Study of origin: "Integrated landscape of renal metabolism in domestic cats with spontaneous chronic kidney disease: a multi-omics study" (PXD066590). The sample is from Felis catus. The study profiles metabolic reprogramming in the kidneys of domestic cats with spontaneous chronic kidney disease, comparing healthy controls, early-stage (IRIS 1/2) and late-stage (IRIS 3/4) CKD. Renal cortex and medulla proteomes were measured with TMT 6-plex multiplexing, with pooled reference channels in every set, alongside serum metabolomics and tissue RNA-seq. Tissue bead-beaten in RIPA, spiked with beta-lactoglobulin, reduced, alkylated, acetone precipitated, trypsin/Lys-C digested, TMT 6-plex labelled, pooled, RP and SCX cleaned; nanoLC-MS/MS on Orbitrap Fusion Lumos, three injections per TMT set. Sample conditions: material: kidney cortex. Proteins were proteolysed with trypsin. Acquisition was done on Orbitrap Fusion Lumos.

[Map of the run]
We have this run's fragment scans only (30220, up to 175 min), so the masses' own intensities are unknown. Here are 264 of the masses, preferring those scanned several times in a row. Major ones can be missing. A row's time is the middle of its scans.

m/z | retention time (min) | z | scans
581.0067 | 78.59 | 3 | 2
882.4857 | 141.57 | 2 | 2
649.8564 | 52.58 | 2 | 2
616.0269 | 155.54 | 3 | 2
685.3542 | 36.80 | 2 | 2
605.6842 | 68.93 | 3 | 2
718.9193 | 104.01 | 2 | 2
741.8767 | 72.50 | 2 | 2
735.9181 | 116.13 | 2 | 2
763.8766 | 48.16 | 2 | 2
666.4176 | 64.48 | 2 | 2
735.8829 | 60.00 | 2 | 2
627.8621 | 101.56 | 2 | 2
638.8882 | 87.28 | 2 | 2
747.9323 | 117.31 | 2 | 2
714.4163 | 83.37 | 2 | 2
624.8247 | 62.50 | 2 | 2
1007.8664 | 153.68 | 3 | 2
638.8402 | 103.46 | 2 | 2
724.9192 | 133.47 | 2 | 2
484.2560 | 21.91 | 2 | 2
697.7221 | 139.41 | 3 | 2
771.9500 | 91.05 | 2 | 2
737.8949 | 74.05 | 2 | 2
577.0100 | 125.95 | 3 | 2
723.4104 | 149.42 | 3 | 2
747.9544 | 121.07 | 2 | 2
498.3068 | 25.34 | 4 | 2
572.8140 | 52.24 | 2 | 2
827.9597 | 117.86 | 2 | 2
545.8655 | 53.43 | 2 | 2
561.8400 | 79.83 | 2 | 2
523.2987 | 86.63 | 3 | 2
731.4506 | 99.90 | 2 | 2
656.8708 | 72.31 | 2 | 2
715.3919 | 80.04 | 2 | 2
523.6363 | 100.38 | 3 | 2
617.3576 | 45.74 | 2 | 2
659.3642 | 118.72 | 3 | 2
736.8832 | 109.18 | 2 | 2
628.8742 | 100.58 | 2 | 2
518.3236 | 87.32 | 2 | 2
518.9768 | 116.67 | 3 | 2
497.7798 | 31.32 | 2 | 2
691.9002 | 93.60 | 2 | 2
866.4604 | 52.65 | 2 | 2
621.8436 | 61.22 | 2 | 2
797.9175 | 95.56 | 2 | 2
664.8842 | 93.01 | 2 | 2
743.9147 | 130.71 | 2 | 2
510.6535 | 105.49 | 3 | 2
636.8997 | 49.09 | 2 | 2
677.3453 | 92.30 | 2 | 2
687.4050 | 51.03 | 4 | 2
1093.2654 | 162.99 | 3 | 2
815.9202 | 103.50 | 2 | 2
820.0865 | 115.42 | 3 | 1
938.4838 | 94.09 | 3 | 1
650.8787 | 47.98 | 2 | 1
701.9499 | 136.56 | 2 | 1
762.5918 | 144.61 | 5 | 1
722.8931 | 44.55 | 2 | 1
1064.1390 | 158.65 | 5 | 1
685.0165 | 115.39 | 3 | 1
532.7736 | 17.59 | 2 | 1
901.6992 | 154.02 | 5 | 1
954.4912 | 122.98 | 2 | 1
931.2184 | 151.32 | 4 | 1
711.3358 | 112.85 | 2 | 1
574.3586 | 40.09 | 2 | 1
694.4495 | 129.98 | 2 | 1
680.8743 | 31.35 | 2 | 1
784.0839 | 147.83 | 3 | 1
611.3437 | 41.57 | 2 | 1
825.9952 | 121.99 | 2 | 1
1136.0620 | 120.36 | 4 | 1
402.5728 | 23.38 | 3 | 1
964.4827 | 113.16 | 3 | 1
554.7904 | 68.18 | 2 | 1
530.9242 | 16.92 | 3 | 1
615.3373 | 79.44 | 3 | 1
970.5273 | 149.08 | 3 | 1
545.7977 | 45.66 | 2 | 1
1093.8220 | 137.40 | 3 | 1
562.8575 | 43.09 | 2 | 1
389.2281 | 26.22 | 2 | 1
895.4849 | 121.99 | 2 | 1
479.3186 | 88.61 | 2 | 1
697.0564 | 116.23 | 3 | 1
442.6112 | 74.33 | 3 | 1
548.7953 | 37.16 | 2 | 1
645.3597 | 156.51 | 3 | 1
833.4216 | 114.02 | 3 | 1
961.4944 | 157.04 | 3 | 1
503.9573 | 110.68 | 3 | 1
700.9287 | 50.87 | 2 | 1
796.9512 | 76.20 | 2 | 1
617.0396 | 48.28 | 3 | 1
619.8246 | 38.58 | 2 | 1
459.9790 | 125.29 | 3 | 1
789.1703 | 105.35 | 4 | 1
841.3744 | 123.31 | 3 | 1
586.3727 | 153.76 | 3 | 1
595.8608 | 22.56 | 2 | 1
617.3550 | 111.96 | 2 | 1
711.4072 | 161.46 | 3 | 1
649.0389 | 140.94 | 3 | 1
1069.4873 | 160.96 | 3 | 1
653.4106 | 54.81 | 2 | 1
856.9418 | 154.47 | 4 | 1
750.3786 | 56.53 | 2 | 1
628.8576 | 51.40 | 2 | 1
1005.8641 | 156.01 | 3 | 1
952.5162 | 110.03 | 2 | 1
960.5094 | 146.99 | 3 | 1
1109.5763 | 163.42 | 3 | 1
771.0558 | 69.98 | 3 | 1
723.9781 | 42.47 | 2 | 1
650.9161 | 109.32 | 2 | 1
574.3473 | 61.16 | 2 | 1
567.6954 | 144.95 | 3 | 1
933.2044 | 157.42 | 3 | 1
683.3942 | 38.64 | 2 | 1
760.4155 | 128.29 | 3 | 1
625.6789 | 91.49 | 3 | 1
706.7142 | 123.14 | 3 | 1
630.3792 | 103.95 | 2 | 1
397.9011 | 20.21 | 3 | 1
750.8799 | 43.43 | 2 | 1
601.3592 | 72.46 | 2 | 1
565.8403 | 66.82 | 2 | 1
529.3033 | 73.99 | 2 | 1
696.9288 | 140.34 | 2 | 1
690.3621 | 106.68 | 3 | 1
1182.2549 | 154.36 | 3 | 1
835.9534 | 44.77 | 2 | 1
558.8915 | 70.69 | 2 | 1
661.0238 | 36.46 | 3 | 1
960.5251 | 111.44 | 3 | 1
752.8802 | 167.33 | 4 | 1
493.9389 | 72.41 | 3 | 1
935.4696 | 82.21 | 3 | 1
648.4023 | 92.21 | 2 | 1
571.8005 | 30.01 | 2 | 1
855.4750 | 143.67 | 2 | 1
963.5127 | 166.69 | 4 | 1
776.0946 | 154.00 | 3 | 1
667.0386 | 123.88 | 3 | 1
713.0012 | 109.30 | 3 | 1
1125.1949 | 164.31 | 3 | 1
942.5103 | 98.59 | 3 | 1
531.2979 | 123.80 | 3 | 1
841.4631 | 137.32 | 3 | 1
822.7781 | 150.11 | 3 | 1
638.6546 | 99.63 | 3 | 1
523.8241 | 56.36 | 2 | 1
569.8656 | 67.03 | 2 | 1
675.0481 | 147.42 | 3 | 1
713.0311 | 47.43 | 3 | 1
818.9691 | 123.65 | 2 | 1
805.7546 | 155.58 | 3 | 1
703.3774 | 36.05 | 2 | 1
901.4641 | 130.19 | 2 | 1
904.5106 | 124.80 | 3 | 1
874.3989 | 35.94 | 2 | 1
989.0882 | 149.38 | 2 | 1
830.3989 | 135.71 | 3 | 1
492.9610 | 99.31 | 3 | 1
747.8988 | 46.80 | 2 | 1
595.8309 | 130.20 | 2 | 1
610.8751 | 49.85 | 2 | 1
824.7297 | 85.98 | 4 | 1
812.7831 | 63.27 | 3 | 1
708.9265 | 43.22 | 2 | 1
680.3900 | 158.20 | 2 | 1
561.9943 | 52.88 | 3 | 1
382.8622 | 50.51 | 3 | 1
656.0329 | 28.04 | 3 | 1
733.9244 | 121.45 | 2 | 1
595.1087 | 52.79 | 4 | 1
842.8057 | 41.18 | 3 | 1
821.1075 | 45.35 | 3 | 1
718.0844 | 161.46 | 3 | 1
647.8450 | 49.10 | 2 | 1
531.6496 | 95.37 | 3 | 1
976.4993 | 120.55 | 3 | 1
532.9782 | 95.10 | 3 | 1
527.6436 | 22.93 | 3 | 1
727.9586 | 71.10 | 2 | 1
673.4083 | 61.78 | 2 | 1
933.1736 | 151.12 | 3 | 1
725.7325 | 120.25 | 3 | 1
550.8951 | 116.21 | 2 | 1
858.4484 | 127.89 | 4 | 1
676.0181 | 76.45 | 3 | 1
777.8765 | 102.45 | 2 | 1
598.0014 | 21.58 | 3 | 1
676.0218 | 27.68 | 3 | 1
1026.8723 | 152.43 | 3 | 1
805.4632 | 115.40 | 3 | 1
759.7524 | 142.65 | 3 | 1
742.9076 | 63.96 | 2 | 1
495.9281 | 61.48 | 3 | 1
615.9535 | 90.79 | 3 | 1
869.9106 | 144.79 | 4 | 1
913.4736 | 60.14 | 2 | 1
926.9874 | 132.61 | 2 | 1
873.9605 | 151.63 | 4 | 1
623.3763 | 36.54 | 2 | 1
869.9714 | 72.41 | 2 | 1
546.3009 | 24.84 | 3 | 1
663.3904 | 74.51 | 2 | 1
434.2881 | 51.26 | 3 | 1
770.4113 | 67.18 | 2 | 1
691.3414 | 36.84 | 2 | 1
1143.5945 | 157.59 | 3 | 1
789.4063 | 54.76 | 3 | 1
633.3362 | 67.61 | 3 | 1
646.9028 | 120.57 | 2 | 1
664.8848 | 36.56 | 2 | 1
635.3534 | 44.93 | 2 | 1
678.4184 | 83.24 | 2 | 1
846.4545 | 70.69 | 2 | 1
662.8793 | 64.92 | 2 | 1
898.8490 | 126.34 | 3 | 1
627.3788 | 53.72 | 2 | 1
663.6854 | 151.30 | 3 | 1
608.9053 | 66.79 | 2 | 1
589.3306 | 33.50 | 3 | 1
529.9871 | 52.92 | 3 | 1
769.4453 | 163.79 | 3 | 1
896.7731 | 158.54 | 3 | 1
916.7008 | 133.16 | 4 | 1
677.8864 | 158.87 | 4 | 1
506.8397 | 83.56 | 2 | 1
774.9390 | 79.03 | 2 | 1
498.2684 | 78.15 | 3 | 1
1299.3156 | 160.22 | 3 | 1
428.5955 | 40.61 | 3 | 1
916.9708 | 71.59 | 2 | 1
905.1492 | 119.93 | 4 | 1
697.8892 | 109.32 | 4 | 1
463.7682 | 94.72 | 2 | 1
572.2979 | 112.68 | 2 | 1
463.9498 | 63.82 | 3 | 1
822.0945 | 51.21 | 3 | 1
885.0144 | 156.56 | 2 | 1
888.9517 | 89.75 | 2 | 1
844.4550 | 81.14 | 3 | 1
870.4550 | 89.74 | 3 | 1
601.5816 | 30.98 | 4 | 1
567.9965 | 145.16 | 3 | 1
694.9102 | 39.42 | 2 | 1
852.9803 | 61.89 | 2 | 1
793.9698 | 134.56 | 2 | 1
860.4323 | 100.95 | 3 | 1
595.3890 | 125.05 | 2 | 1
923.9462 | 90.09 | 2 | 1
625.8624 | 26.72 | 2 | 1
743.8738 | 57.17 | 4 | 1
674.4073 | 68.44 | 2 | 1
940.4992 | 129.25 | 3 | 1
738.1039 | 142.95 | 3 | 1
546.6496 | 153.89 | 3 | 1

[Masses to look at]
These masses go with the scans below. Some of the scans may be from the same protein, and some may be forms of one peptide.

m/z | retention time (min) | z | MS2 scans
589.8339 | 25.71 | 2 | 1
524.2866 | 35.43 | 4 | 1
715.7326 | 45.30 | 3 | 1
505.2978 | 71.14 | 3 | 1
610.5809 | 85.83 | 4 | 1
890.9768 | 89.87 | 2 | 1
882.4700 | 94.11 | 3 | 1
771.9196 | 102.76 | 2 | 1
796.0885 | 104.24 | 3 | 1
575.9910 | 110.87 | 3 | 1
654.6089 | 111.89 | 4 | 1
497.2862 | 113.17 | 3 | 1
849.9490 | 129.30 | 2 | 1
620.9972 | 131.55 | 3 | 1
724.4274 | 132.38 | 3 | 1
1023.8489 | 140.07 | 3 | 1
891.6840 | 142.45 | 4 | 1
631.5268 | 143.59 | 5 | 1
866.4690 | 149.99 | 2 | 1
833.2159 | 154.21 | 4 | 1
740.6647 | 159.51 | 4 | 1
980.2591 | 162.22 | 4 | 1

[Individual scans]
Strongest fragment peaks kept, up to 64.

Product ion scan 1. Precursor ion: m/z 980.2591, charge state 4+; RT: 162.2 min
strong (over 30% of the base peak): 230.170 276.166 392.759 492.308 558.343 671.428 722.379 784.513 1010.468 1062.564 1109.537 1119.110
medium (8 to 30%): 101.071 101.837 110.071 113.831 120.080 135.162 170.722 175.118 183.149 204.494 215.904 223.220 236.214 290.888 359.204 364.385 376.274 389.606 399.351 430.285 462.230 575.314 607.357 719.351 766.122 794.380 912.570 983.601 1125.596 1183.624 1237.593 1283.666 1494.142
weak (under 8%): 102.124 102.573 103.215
Explained peaks: [(175.118, "y1"), (276.166, "y2"), (462.230, "y4"), (575.314, "y5"), (722.379, "y6"), (1010.468, "y8"), (1109.537, "y9"), (1237.593, "y10"), (430.285, "b2"), (558.343, "b3"), (671.428, "b4"), (784.513, "b5"), (912.570, "b6"), (983.601, "b7"), (1283.666, "b20^2+"), (101.071, "imm. Q"), (110.071, "imm. H"), (120.080, "imm. F"), (230.170, "whole tag")]
Call: [TMT6plex]-TVQLIQALEEVQEFHQLESNLQVC[Carbamidomethyl]QFLADTR selected as M+2 (prob. 0.95)
From: WASH complex subunit 5 (WASHC5, A0ABI7YX44)

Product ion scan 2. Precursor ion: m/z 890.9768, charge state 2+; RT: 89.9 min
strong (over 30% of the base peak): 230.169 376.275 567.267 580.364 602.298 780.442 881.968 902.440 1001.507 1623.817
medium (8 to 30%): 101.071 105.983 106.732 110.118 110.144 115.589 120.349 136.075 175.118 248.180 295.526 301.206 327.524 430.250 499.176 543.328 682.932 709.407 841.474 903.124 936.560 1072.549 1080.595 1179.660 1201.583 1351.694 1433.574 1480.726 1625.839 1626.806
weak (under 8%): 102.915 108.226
Explained peaks: [(376.275, "y1"), (580.364, "y3"), (709.407, "y4"), (780.442, "y5"), (1080.595, "y8"), (1179.660, "y9"), (1351.694, "y11"), (301.206, "b1"), (430.250, "b2"), (602.298, "b4"), (902.440, "b7"), (1001.507, "b8"), (1072.549, "b9"), (1201.583, "b10"), (881.968, "precursor-H2O^2+"), (230.169, "whole tag")]
Call: [TMT6plex]-AEGDVSNVAEGFK[TMT6plex] (prob. 0.99)
From: Ataxin-10 (ATXN10, A0ABI7Y334)

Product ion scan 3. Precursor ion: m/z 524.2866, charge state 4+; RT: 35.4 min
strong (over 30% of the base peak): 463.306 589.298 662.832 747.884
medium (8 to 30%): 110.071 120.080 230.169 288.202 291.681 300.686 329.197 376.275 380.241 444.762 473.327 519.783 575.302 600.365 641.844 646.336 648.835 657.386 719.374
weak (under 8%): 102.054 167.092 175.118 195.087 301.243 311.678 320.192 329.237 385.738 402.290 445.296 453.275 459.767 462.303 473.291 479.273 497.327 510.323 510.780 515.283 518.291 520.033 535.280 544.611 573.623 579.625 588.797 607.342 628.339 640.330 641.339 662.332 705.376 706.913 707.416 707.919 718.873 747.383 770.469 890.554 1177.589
Explained peaks: [(376.275, "y1"), (463.306, "y2"), (600.365, "y3"), (300.686, "y3^2+"), (657.386, "y4"), (329.197, "y4^2+"), (770.469, "y5"), (385.738, "y5^2+"), (380.241, "b3^2+"), (444.762, "b4^2+"), (1177.589, "b6"), (589.298, "b6^2+"), (662.832, "b7^2+"), (719.374, "b8^2+"), (747.884, "b9^2+"), (544.611, "b10^3+"), (573.623, "b11^3+"), (445.296, "y2-H2O"), (291.681, "y3-H2O^2+"), (320.192, "y4-H2O^2+"), (515.283, "y7-NH3^2+"), (519.783, "precursor-H2O^4+"), (520.033, "precursor-NH3^4+"), (167.092, "int(GH-CO)"), (195.087, "int(GH)"), (102.054, "imm. E"), (110.071, "imm. H"), (120.080, "imm. F"), (230.169, "whole tag")]
Call: [TMT6plex]-K[TMT6plex]GDEC[Carbamidomethyl]EFLGHSK[TMT6plex] (prob. 0.99)
From: Elongation factor Tu (TUFM, A0ABI7Z494)

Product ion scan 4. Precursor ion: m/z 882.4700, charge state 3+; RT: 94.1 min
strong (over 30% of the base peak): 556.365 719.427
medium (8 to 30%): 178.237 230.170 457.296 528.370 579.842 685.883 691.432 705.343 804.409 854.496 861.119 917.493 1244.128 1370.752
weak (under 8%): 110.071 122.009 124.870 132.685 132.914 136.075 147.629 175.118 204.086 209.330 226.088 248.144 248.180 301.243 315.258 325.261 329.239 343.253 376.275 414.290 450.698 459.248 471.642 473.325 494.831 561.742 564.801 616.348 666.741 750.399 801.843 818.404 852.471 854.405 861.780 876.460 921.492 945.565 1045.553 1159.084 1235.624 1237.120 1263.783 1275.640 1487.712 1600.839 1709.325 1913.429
Explained peaks: [(175.118, "y1"), (945.565, "y6"), (579.842, "y8^2+"), (1370.752, "y10"), (685.883, "y10^2+"), (750.399, "y11^2+"), (1600.839, "y12"), (921.492, "y14^2+"), (1159.084, "y18^2+"), (329.239, "b1"), (705.343, "b4"), (804.409, "b5"), (917.493, "b6"), (1045.553, "b7"), (1275.640, "b9"), (1487.712, "b11"), (301.243, "a1"), (876.460, "precursor-H2O^3+"), (230.170, "whole tag")]
Call: [TMT6plex]-VC[Carbamidomethyl]SEVLQTEPDNVNALK[TMT6plex]DR (prob. 0.99)
From: DnaJ homolog subfamily C member 3 (DNAJC3, A0ABI7Y6E4)

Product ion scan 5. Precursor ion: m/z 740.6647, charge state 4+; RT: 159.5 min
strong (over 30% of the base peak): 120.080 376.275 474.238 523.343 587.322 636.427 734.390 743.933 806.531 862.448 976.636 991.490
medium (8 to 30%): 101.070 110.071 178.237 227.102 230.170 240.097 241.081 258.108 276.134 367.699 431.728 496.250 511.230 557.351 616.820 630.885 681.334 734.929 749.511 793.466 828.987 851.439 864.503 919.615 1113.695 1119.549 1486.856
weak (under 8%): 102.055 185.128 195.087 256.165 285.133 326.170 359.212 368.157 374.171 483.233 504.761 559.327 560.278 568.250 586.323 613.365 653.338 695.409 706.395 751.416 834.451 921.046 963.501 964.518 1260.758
Explained peaks: [(376.275, "y1"), (523.343, "y2"), (636.427, "y3"), (749.511, "y4"), (806.531, "y5"), (919.615, "y6"), (976.636, "y7"), (1113.695, "y8"), (557.351, "y8^2+"), (1260.758, "y9"), (630.885, "y9^2+"), (695.409, "y10^2+"), (1486.856, "y11"), (743.933, "y11^2+"), (793.466, "y12^2+"), (828.987, "y13^2+"), (864.503, "y14^2+"), (921.046, "y15^2+"), (359.212, "b1"), (474.238, "b2"), (587.322, "b3"), (734.390, "b4"), (862.448, "b5"), (991.490, "b6"), (1119.549, "b7"), (734.929, "y11-H2O^2+"), (559.327, "a3"), (706.395, "a4"), (834.451, "a5"), (963.501, "a6"), (185.128, "int(LA)"), (195.087, "int(HG)"), (227.102, "int(PE)"), (240.097, "int(QE-H2O)"), (256.165, "int(LAA)"), (258.108, "int(QE)"), (276.134, "int(FQ)"), (285.133, "int(FH)"), (326.170, "int(VPE)"), (374.171, "int(PEF)"), (511.230, "int(PEFH)"), (568.250, "int(PEFHG)"), (681.334, "int(PEFHGL)"), (101.070, "imm. Q"), (102.055, "imm. E"), (110.071, "imm. H"), (120.080, "imm. F"), (230.170, "whole tag")]
Call: [TMT6plex]-EDIFQEQLAAVPEFHGLGLLFK[TMT6plex] (prob. 0.99)
From: Coatomer subunit gamma (COPG1, A0ABI7WWC1)

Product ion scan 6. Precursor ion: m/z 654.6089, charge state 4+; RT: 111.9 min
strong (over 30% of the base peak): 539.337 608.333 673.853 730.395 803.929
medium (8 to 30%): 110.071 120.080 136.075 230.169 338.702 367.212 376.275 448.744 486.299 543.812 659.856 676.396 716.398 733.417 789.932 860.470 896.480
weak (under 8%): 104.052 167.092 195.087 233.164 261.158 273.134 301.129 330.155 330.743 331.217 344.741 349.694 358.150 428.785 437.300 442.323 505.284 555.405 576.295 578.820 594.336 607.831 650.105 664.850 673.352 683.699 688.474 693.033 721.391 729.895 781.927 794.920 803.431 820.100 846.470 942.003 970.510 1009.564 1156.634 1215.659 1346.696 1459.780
Explained peaks: [(376.275, "y1"), (539.337, "y2"), (676.396, "y3"), (338.702, "y3^2+"), (733.417, "y4"), (367.212, "y4^2+"), (896.480, "y5"), (448.744, "y5^2+"), (1009.564, "y6"), (505.284, "y6^2+"), (1156.634, "y7"), (578.820, "y7^2+"), (331.217, "b1"), (688.474, "b2"), (344.741, "b2^2+"), (428.785, "b4^2+"), (486.299, "b5^2+"), (543.812, "b6^2+"), (1215.659, "b7"), (608.333, "b7^2+"), (1346.696, "b8"), (673.853, "b8^2+"), (1459.780, "b9"), (730.395, "b9^2+"), (803.929, "b10^2+"), (860.470, "b11^2+"), (942.003, "b12^2+"), (970.510, "b13^2+"), (693.033, "b14^3+"), (716.398, "y4-NH3"), (664.850, "b8-H2O^2+"), (721.391, "b9-H2O^2+"), (794.920, "b10-H2O^2+"), (650.105, "precursor-H2O^4+"), (167.092, "int(GH-CO)"), (195.087, "int(GH)"), (233.164, "int(LF-CO)"), (261.158, "int(LF)"), (273.134, "int(HY-CO)"), (301.129, "int(HY)"), (358.150, "int(YGH)"), (104.052, "imm. M"), (110.071, "imm. H"), (120.080, "imm. F"), (136.075, "imm. Y"), (230.169, "whole tag")]
Call: [TMT6plex]-TK[TMT6plex]PADDEMLFIYGHYK[TMT6plex] (prob. 0.99)
From: Acyl-CoA-binding protein (REEP5, A0ABI7WN12)

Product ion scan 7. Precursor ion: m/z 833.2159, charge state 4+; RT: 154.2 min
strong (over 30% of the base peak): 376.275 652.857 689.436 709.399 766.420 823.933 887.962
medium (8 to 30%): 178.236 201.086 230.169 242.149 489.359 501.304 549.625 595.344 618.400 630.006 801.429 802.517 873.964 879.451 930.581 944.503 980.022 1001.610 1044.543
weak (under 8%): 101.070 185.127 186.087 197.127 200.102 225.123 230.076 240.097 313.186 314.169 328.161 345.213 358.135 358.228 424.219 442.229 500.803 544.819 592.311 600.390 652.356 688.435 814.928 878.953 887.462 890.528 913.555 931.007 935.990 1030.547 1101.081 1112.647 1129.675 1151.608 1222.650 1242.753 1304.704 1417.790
Explained peaks: [(376.275, "y1"), (489.359, "y2"), (618.400, "y3"), (689.436, "y4"), (802.517, "y5"), (930.581, "y6"), (1129.675, "y8"), (1242.753, "y9"), (501.304, "b5^2+"), (544.819, "b6^2+"), (595.344, "b7^2+"), (1304.704, "b8"), (652.857, "b8^2+"), (1417.790, "b9"), (709.399, "b9^2+"), (766.420, "b10^2+"), (823.933, "b11^2+"), (887.962, "b12^2+"), (944.503, "b13^2+"), (980.022, "b14^2+"), (1044.543, "b15^2+"), (1101.081, "b16^2+"), (600.390, "y3-H2O"), (913.555, "y6-NH3"), (1112.647, "y8-NH3"), (814.928, "b11-H2O^2+"), (878.953, "b12-H2O^2+"), (879.451, "b12-NH3^2+"), (935.990, "b13-NH3^2+"), (185.127, "int(IA)"), (200.102, "int(QA)"), (201.086, "int(AE)"), (230.076, "int(ND)"), (242.149, "int(QI)"), (313.186, "int(QIA)"), (314.169, "int(IAE)"), (328.161, "int(QAQ)"), (358.135, "int(NDQ)"), (442.229, "int(QIAE)"), (101.070, "imm. Q"), (230.169, "whole tag")]
Call: [TMT6plex]-K[TMT6plex]LEGDSTDLNDQIAELQAQIAELK[TMT6plex] (prob. 0.99)
From: Myosin-9 (MYH9, A0ABI7YXZ1)

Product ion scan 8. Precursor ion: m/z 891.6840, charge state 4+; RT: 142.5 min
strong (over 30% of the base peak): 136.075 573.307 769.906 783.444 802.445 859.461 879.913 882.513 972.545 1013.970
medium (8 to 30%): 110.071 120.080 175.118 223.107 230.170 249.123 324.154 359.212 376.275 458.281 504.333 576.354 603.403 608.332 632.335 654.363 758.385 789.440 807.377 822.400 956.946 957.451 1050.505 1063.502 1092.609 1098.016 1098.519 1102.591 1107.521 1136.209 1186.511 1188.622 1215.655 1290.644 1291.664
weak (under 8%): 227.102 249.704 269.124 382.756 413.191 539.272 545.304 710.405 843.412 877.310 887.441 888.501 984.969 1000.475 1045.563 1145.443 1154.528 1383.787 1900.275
Explained peaks: [(175.118, "y1"), (545.304, "y4"), (632.335, "y5"), (802.445, "y7"), (859.461, "y8"), (972.545, "y9"), (1188.622, "y11"), (359.212, "b1"), (458.281, "b2"), (573.307, "b3"), (783.444, "b5"), (882.513, "b6"), (822.400, "b12^2+"), (879.913, "b13^2+"), (956.946, "b15^2+"), (1013.970, "b16^2+"), (1063.502, "b17^2+"), (1098.016, "b18-H2O^2+"), (269.124, "int(PGN)"), (110.071, "imm. H"), (136.075, "imm. Y"), (230.170, "whole tag"), (957.451, "b15^2+ M+1"), (1098.519, "b18-H2O^2+ M+1")]
Call: [TMT6plex]-EVDPLVYNMSHEDPGNVSYSEIGGLSEQIR (prob. 0.99)
From: AAA+ ATPase domain-containing protein (PSMC6, A0ABI7WRC7)

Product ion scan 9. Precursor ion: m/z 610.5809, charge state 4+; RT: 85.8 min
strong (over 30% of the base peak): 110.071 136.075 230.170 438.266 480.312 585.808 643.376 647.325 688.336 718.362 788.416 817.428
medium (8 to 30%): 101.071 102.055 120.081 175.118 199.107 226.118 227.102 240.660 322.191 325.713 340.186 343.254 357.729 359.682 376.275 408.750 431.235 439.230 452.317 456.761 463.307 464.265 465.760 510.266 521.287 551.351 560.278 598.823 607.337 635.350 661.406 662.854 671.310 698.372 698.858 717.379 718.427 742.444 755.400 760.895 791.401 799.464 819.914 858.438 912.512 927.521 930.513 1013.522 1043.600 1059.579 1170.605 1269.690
Explained peaks: [(175.118, "y1"), (439.230, "y3"), (510.266, "y4"), (647.325, "y5"), (718.362, "y6"), (359.682, "y6^2+"), (817.428, "y7"), (930.513, "y8"), (465.760, "y8^2+"), (1043.600, "y9"), (1269.690, "y11"), (635.350, "y11^2+"), (343.254, "b1"), (480.312, "b2"), (240.660, "b2^2+"), (643.376, "b3"), (322.191, "b3^2+"), (742.444, "b4"), (799.464, "b5"), (927.521, "b6"), (464.265, "b6^2+"), (521.287, "b7^2+"), (1170.605, "b8"), (585.808, "b8^2+"), (698.858, "b10^2+"), (755.400, "b11^2+"), (912.512, "y8-H2O"), (452.317, "a2"), (199.107, "int(EP-CO)"), (227.102, "int(EP)"), (340.186, "int(PEL)"), (101.071, "imm. Q"), (102.055, "imm. E"), (110.071, "imm. H"), (136.075, "imm. Y"), (230.170, "whole tag")]
Call: [TMT6plex]-IHYVGQNEPELLVAHAYTR (prob. 0.99)
From: heme oxygenase (biliverdin-producing) (HMOX2, A0ABI7WGS2)

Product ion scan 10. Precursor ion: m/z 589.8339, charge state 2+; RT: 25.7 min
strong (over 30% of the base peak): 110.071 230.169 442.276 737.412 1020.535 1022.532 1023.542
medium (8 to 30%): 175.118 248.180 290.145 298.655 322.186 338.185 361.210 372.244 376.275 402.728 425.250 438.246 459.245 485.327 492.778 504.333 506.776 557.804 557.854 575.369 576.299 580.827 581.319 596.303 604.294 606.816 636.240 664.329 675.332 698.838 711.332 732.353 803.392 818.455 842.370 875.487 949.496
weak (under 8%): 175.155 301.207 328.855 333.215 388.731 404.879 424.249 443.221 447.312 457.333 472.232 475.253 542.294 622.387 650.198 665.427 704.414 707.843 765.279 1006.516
Explained peaks: [(376.275, "y1"), (447.312, "y2"), (504.333, "y3"), (575.369, "y4"), (704.414, "y5"), (818.455, "y6"), (361.210, "b1"), (475.253, "b2"), (604.294, "b3"), (675.332, "b4"), (732.353, "b5"), (803.392, "b6"), (333.215, "a1"), (576.299, "a3"), (580.827, "precursor-H2O^2+"), (581.319, "precursor-NH3^2+"), (230.169, "whole tag")]
Call: [TMT6plex]-MNEAGAK[TMT6plex] (prob. 0.99)
From: Angiotensin-converting enzyme 2 (ACE2, Q56H28)

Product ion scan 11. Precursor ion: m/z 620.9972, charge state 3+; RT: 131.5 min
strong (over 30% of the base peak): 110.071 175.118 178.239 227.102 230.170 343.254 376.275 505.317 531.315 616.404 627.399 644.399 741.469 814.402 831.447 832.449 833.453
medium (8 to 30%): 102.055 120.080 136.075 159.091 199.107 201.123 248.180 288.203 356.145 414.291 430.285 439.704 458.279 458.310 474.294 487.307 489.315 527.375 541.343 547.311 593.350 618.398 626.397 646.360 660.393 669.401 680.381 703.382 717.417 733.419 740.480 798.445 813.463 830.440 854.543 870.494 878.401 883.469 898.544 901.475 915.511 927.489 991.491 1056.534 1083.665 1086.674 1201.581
Explained peaks: [(175.118, "y1"), (288.203, "y2"), (458.310, "y4"), (991.491, "y8"), (343.254, "b1"), (474.294, "b2"), (531.315, "b3"), (644.399, "b4"), (870.494, "b6"), (541.343, "y5-CH4SO"), (669.401, "y6-CH4SO"), (798.445, "y7-CH4SO"), (927.489, "y8-CH4SO"), (1056.534, "y9-CH4SO"), (616.404, "a4"), (356.145, "int(PEE)"), (102.055, "imm. E"), (230.170, "whole tag")]
Call: [TMT6plex]-IMGIPEEEQM[Oxidation]GLLR (prob. 0.99)
From: Myosin-9 (MYH9, A0ABI7YXZ1)

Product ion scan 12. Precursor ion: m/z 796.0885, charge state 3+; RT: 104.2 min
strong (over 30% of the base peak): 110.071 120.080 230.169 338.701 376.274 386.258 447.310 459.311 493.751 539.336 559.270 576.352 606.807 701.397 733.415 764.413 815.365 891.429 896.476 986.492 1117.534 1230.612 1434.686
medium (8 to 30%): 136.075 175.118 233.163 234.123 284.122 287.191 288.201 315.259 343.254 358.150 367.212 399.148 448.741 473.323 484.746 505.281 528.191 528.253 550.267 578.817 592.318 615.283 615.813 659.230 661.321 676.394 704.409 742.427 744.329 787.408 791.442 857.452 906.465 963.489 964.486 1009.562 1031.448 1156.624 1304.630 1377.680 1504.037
Compared with scan 6, the neutral mass is about 229.16 Da lighter. Shared peaks include scan 6's y4, y4^2+, y5, y5^2+, y6, y6^2+, y7 and y7^2+. Shifted by that mass, divided by the ion's charge: scan 6's b2 to 459.311, b7 to 986.492, b7^2+ to 493.751, b8 to 1117.534, b8^2+ to 559.270.
Explained peaks: [(376.274, "y1"), (539.336, "y2"), (676.394, "y3"), (338.701, "y3^2+"), (733.415, "y4"), (367.212, "y4^2+"), (896.476, "y5"), (448.741, "y5^2+"), (1009.562, "y6"), (505.281, "y6^2+"), (1156.624, "y7"), (578.817, "y7^2+"), (459.311, "b2"), (742.427, "b5"), (857.452, "b6"), (986.492, "b7"), (493.751, "b7^2+"), (1117.534, "b8"), (559.270, "b8^2+"), (1230.612, "b9"), (615.813, "b9^2+"), (1377.680, "b10"), (484.746, "b7-H2O^2+"), (550.267, "b8-H2O^2+"), (606.807, "b9-H2O^2+"), (284.122, "int(PAD)"), (358.150, "int(YGH)"), (399.148, "int(PADD)"), (528.191, "int(PADDE)"), (659.230, "int(PADDEM)"), (110.071, "imm. H"), (120.080, "imm. F"), (136.075, "imm. Y"), (230.169, "whole tag")]
Call: TK[TMT6plex]PADDEMLFIYGHYK[TMT6plex] (prob. 0.99)
From: Acyl-CoA-binding protein (REEP5, A0ABI7WN12)

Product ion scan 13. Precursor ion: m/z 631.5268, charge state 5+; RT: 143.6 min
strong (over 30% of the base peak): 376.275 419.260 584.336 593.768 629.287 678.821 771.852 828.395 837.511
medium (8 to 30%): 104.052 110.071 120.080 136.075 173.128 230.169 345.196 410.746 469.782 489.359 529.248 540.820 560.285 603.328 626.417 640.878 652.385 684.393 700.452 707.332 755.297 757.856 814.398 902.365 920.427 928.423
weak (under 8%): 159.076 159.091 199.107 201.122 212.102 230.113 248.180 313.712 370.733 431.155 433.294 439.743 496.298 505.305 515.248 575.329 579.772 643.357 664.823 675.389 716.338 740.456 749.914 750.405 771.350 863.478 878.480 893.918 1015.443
Explained peaks: [(376.275, "y1"), (489.359, "y2"), (626.417, "y3"), (313.712, "y3^2+"), (740.456, "y4"), (370.733, "y4^2+"), (837.511, "y5"), (419.260, "y5^2+"), (469.782, "y6^2+"), (505.305, "y7^2+"), (540.820, "y8^2+"), (584.336, "y9^2+"), (640.878, "y10^2+"), (684.393, "y11^2+"), (749.914, "y12^2+"), (345.196, "b1"), (716.338, "b5"), (920.427, "b7"), (529.248, "b8^2+"), (593.768, "b9^2+"), (629.287, "b10^2+"), (678.821, "b11^2+"), (707.332, "b12^2+"), (771.852, "b13^2+"), (828.395, "b14^2+"), (893.918, "b15^2+"), (410.746, "y5-NH3^2+"), (496.298, "y7-H2O^2+"), (575.329, "y9-H2O^2+"), (675.389, "y11-H2O^2+"), (928.423, "b16-H2O^2+"), (159.076, "int(SA)"), (173.128, "int(SL-CO)"), (199.107, "int(TP)"), (201.122, "int(SL)"), (212.102, "int(PN)"), (230.113, "int(SAA)"), (104.052, "imm. M"), (110.071, "imm. H"), (120.080, "imm. F"), (230.169, "whole tag")]
Call: [TMT6plex]-N[Deamidated]GANEGFHEAVGEIMSLSAATPNHLK[TMT6plex] (prob. 0.99)
From: Angiotensin-converting enzyme 2 (ACE2, Q56H28)

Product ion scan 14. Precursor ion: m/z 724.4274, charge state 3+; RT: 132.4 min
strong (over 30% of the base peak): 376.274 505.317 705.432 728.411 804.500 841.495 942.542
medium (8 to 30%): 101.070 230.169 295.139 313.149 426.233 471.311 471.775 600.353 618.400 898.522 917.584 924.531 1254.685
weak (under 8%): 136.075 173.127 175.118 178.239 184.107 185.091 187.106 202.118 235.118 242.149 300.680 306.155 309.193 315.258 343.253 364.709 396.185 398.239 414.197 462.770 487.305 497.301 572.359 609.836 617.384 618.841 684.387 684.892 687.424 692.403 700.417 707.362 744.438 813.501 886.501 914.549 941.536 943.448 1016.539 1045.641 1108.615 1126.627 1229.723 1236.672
Explained peaks: [(376.274, "y1"), (505.317, "y2"), (618.400, "y3"), (705.432, "y4"), (804.500, "y5"), (917.584, "y6"), (1045.641, "y7"), (1229.723, "y9"), (343.253, "b1"), (471.311, "b2"), (600.353, "b3"), (728.411, "b4"), (841.495, "b5"), (942.542, "b6"), (1126.627, "b8"), (1254.685, "b9"), (487.305, "y2-H2O"), (687.424, "y4-H2O"), (924.531, "b6-H2O"), (1108.615, "b8-H2O"), (1236.672, "b9-H2O"), (315.258, "a1"), (572.359, "a3"), (700.417, "a4"), (813.501, "a5"), (914.549, "a6"), (185.091, "int(PS)"), (187.106, "int(VS)"), (242.149, "int(QL)"), (295.139, "int(PSQ-H2O)"), (313.149, "int(PSQ)"), (414.197, "int(TPSQ)"), (426.233, "int(PSQI)"), (101.070, "imm. Q"), (230.169, "whole tag")]
Call: [TMT6plex]-IQEQLTPSQIVSLEK[TMT6plex] (prob. 0.99)
From: Transcription factor A, mitochondrial (TFAM, A0ABI7ZCS7)

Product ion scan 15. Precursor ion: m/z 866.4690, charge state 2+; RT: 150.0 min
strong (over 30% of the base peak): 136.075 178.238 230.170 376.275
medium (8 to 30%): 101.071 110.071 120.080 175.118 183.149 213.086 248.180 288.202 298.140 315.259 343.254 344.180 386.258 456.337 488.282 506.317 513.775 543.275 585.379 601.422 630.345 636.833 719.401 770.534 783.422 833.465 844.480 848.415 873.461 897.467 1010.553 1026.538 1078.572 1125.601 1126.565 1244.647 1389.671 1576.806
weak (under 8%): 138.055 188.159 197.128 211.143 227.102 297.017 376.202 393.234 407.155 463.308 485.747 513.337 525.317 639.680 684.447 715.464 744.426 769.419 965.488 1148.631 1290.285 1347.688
Explained peaks: [(175.118, "y1"), (288.202, "y2"), (488.282, "y4"), (1389.671, "y11"), (343.254, "b1"), (456.337, "b2"), (585.379, "b3"), (684.447, "b4"), (844.480, "b5"), (1244.647, "b8"), (315.259, "a1"), (230.170, "whole tag")]
Call: [TMT6plex]-ILEVC[Carbamidomethyl]VWDAELR (prob. 0.99)
From: DnaJ homolog subfamily C member 3 (DNAJC3, A0ABI7Y6E4)

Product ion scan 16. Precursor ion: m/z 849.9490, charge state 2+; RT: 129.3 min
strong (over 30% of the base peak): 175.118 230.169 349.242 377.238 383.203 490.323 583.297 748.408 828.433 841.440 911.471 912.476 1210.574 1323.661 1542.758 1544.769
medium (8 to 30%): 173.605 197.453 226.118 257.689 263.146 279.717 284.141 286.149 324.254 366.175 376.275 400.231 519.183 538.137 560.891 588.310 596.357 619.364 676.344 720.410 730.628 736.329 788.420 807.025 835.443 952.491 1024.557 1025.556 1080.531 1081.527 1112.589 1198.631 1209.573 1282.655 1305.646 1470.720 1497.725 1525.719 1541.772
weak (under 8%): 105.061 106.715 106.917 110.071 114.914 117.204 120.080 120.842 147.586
Explained peaks: [(175.118, "y1"), (400.231, "y3"), (588.310, "y5"), (788.420, "y7"), (1080.531, "y9"), (1209.573, "y10"), (377.238, "b1"), (490.323, "b2"), (619.364, "b3"), (748.408, "b4"), (911.471, "b5"), (1024.557, "b6"), (286.149, "y2-NH3"), (383.203, "y3-NH3"), (349.242, "a1"), (720.410, "a4"), (841.440, "precursor-NH3^2+"), (120.080, "imm. F"), (230.169, "whole tag"), (912.476, "b5 M+1"), (1025.556, "b6 M+1"), (1081.527, "y9 M+1")]
Call: [TMT6plex]-FLEEYLSSTPQR (prob. 0.99)
From: Dolichyl-diphosphooligosaccharide--protein glycosyltransferase subunit DAD1 (DAD1, A0ABI7YVW9)

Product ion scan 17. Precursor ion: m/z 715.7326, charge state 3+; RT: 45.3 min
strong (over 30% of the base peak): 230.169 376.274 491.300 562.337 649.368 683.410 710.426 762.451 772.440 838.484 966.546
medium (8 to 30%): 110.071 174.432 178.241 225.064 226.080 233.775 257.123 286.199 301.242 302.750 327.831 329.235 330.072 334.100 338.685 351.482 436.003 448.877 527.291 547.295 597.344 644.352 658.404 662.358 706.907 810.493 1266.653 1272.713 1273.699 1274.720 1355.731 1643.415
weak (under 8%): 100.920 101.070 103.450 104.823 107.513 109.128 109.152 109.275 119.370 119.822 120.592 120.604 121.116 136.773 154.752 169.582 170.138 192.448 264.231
Explained peaks: [(376.274, "y1"), (491.300, "y2"), (562.337, "y3"), (649.368, "y4"), (762.451, "y5"), (597.344, "b5"), (710.426, "b6"), (838.484, "b7"), (966.546, "b8"), (527.291, "b9^2+"), (1266.653, "b12-H2O"), (810.493, "a7"), (257.123, "int(QQ)"), (101.070, "imm. Q"), (230.169, "whole tag")]
Call: RQLQALQQSGSSVLSADK[TMT6plex] (prob. 0.99)
From: Angiotensin-converting enzyme 2 (ACE2, Q56H28)

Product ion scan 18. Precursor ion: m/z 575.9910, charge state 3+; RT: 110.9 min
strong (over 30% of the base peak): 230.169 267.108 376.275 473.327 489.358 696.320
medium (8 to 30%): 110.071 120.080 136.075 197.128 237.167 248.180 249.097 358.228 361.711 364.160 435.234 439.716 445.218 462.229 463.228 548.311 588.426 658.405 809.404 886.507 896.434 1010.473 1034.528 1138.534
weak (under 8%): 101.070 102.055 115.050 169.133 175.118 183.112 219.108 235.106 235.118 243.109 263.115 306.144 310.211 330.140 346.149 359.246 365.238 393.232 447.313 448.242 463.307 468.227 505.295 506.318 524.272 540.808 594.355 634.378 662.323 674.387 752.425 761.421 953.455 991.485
Explained peaks: [(376.275, "y1"), (489.358, "y2"), (588.426, "y3"), (393.232, "b1"), (524.272, "b2"), (696.320, "b4"), (809.404, "b5"), (896.434, "b6"), (953.455, "b7"), (1010.473, "b8"), (1138.534, "b9"), (359.246, "y1-NH3"), (365.238, "a1"), (115.050, "int(GG)"), (243.109, "int(GGQ)"), (330.140, "int(SGGQ)"), (101.070, "imm. Q"), (136.075, "imm. Y"), (230.169, "whole tag")]
Call: [TMT6plex]-YMGDLSGGQVLK[TMT6plex] (prob. 0.99)
From: heme oxygenase (biliverdin-producing) (HMOX2, A0ABI7WGS2)

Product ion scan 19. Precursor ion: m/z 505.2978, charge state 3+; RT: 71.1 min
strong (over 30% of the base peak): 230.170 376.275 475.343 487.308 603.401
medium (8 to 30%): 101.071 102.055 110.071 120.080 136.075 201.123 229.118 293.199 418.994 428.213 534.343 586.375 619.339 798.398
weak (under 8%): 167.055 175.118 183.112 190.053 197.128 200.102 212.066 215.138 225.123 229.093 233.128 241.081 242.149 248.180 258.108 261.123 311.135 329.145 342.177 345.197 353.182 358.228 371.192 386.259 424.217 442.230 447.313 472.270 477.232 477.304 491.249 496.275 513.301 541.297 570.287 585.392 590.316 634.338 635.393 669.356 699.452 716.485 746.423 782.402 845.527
Explained peaks: [(376.275, "y1"), (475.343, "y2"), (603.401, "y3"), (716.485, "y4"), (845.527, "y5"), (229.118, "b2"), (428.213, "b4"), (541.297, "b5"), (669.356, "b6"), (798.398, "b7"), (585.392, "y3-H2O"), (586.375, "y3-NH3"), (699.452, "y4-NH3"), (201.123, "a2"), (513.301, "a5"), (200.102, "int(AQ)"), (242.149, "int(QL)"), (258.108, "int(QE)"), (311.135, "int(EAQ-H2O)"), (329.145, "int(EAQ)"), (353.182, "int(LQE-H2O)"), (371.192, "int(LQE)"), (442.230, "int(EAQL)"), (101.071, "imm. Q"), (102.055, "imm. E"), (230.170, "whole tag")]
Call: VEAQLQELQVK[TMT6plex] (prob. 0.99)
From: Myosin-9 (MYH9, A0ABI7YXZ1)

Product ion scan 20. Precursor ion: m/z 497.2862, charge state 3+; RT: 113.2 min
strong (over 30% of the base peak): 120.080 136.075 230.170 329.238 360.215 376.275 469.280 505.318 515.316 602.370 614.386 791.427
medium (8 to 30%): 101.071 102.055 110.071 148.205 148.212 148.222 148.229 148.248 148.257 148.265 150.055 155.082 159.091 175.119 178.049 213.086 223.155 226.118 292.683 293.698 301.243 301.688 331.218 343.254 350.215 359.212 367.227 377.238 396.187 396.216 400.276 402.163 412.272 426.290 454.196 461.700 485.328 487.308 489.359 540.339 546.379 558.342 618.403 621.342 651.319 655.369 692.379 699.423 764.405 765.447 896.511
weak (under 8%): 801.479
Explained peaks: [(376.275, "y1"), (505.318, "y2"), (602.370, "y3"), (301.688, "y3^2+"), (699.423, "y4"), (350.215, "y4^2+"), (791.427, "b5"), (487.308, "y2-H2O"), (292.683, "y3-H2O^2+"), (515.316, "a3"), (101.071, "imm. Q"), (102.055, "imm. E"), (120.080, "imm. F"), (230.170, "whole tag")]
Call: [TMT6plex]-NAQTFPPEK[TMT6plex] (prob. 0.30) or other (prob. 0.70)
From: PPM-type phosphatase domain-containing protein (PP2D1, A0ABI7X7V8), if the peptide is right

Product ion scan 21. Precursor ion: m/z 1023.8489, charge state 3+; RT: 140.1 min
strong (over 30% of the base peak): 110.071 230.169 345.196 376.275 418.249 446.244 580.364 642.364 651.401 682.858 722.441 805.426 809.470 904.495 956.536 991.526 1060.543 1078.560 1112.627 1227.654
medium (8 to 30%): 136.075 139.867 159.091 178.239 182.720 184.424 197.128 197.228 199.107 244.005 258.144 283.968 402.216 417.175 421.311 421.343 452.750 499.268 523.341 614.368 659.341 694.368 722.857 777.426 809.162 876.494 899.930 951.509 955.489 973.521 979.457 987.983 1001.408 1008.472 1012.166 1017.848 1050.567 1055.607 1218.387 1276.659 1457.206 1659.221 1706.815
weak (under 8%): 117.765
Explained peaks: [(376.275, "y1"), (523.341, "y2"), (580.364, "y3"), (651.401, "y4"), (722.441, "y5"), (809.470, "y6"), (956.536, "y7"), (1055.607, "y8"), (1112.627, "y9"), (1227.654, "y10"), (682.858, "y11^2+"), (345.196, "b1"), (446.244, "b2"), (642.364, "b4"), (805.426, "b5"), (904.495, "b6"), (991.526, "b7"), (1078.560, "b8"), (1276.659, "b10"), (979.457, "b15^2+"), (987.983, "y16-NH3^2+"), (973.521, "b7-H2O"), (1060.543, "b8-H2O"), (418.249, "a2"), (614.368, "a4"), (1050.567, "a8"), (1017.848, "precursor-H2O^3+"), (197.128, "int(PV)"), (199.107, "int(TP)"), (417.175, "int(TWE)"), (110.071, "imm. H"), (136.075, "imm. Y"), (159.091, "imm. W"), (230.169, "whole tag")]
Call: [TMT6plex]-DTPVYVSSPTWENHN[Deamidated]GVFSAAGFK[TMT6plex] (prob. 0.99)
From: Aspartate aminotransferase (GOT1, A0ABI7YEG4)

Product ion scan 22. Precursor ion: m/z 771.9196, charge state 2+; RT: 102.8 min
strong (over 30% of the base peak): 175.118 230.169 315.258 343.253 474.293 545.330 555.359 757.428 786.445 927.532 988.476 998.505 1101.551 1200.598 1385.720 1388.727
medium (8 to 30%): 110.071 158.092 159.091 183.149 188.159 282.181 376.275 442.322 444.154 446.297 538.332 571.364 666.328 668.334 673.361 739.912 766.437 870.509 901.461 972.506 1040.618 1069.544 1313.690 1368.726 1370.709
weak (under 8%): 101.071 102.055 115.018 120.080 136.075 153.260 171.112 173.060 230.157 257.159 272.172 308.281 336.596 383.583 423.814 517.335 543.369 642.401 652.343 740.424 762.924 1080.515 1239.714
Explained peaks: [(175.118, "y1"), (555.359, "y5"), (901.461, "y8"), (998.505, "y9"), (1069.544, "y10"), (343.253, "b1"), (474.293, "b2"), (545.330, "b3"), (988.476, "b7"), (1368.726, "b11"), (158.092, "y1-NH3"), (257.159, "y2-NH3"), (538.332, "y5-NH3"), (315.258, "a1"), (446.297, "a2"), (517.335, "a3"), (171.112, "int(AV)"), (282.181, "int(PLA)"), (444.154, "int(PGC[Carbamidomethyl]E)"), (102.055, "imm. E"), (230.169, "whole tag")]
Call: [TMT6plex]-LMAPGC[Carbamidomethyl]EPLAVR (prob. 0.99)
From: Fucose kinase (FCSK, A0ABI7WAI7)

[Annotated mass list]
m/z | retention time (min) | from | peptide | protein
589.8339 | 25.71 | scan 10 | [TMT6plex]-MNEAGAK[TMT6plex] | ACE2
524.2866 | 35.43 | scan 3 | [TMT6plex]-K[TMT6plex]GDEC[Carbamidomethyl]EFLGHSK[TMT6plex] | TUFM
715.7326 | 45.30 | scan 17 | RQLQALQQSGSSVLSADK[TMT6plex] | ACE2
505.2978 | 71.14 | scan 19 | VEAQLQELQVK[TMT6plex] | MYH9
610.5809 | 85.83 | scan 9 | [TMT6plex]-IHYVGQNEPELLVAHAYTR | HMOX2
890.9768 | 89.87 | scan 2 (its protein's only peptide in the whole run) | [TMT6plex]-AEGDVSNVAEGFK[TMT6plex] | ATXN10 (rests on one peptide)
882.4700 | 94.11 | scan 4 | [TMT6plex]-VC[Carbamidomethyl]SEVLQTEPDNVNALK[TMT6plex]DR | DNAJC3
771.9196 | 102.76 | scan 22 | [TMT6plex]-LMAPGC[Carbamidomethyl]EPLAVR | FCSK
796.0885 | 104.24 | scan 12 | TK[TMT6plex]PADDEMLFIYGHYK[TMT6plex] | REEP5
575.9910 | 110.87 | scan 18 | [TMT6plex]-YMGDLSGGQVLK[TMT6plex] | HMOX2
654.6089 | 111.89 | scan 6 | [TMT6plex]-TK[TMT6plex]PADDEMLFIYGHYK[TMT6plex] | REEP5
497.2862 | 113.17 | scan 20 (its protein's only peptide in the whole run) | [TMT6plex]-NAQTFPPEK[TMT6plex] (only a guess) | PP2D1, if the peptide is right (rests on one peptide)
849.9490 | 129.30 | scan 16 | [TMT6plex]-FLEEYLSSTPQR | DAD1
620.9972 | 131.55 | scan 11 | [TMT6plex]-IMGIPEEEQM[Oxidation]GLLR | MYH9
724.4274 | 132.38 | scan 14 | [TMT6plex]-IQEQLTPSQIVSLEK[TMT6plex] | TFAM
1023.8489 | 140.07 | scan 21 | [TMT6plex]-DTPVYVSSPTWENHN[Deamidated]GVFSAAGFK[TMT6plex] | GOT1
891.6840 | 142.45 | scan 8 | [TMT6plex]-EVDPLVYNMSHEDPGNVSYSEIGGLSEQIR | PSMC6
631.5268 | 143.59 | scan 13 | [TMT6plex]-N[Deamidated]GANEGFHEAVGEIMSLSAATPNHLK[TMT6plex] | ACE2
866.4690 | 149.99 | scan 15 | [TMT6plex]-ILEVC[Carbamidomethyl]VWDAELR | DNAJC3
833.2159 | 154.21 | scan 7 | [TMT6plex]-K[TMT6plex]LEGDSTDLNDQIAELQAQIAELK[TMT6plex] | MYH9
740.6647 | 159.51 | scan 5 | [TMT6plex]-EDIFQEQLAAVPEFHGLGLLFK[TMT6plex] | COPG1
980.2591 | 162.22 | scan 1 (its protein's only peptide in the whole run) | [TMT6plex]-TVQLIQALEEVQEFHQLESNLQVC[Carbamidomethyl]QFLADTR selected as M+2 | WASHC5 (rests on one peptide)

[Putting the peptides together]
- Scans 4 and 15: 2 peptides of DnaJ homolog subfamily C member 3 (DNAJC3, A0ABI7Y6E4). These scans cover residues 180-191 and 328-346 of its 504 residues.
- Scans 7, 11 and 19: 3 peptides of Myosin-9 (MYH9, A0ABI7YXZ1). These scans cover residues 328-341, 1073-1096 and 1271-1281 of its 1981 residues.
- Scans 9 and 18: 2 peptides of heme oxygenase (biliverdin-producing) (HMOX2, A0ABI7WGS2). These scans cover residues 138-168 of its 316 residues.
- Scans 10, 13 and 17: 3 peptides of Angiotensin-converting enzyme 2 (ACE2, Q56H28). These scans cover residues 62-68, 95-112 and 394-419 of its 805 residues.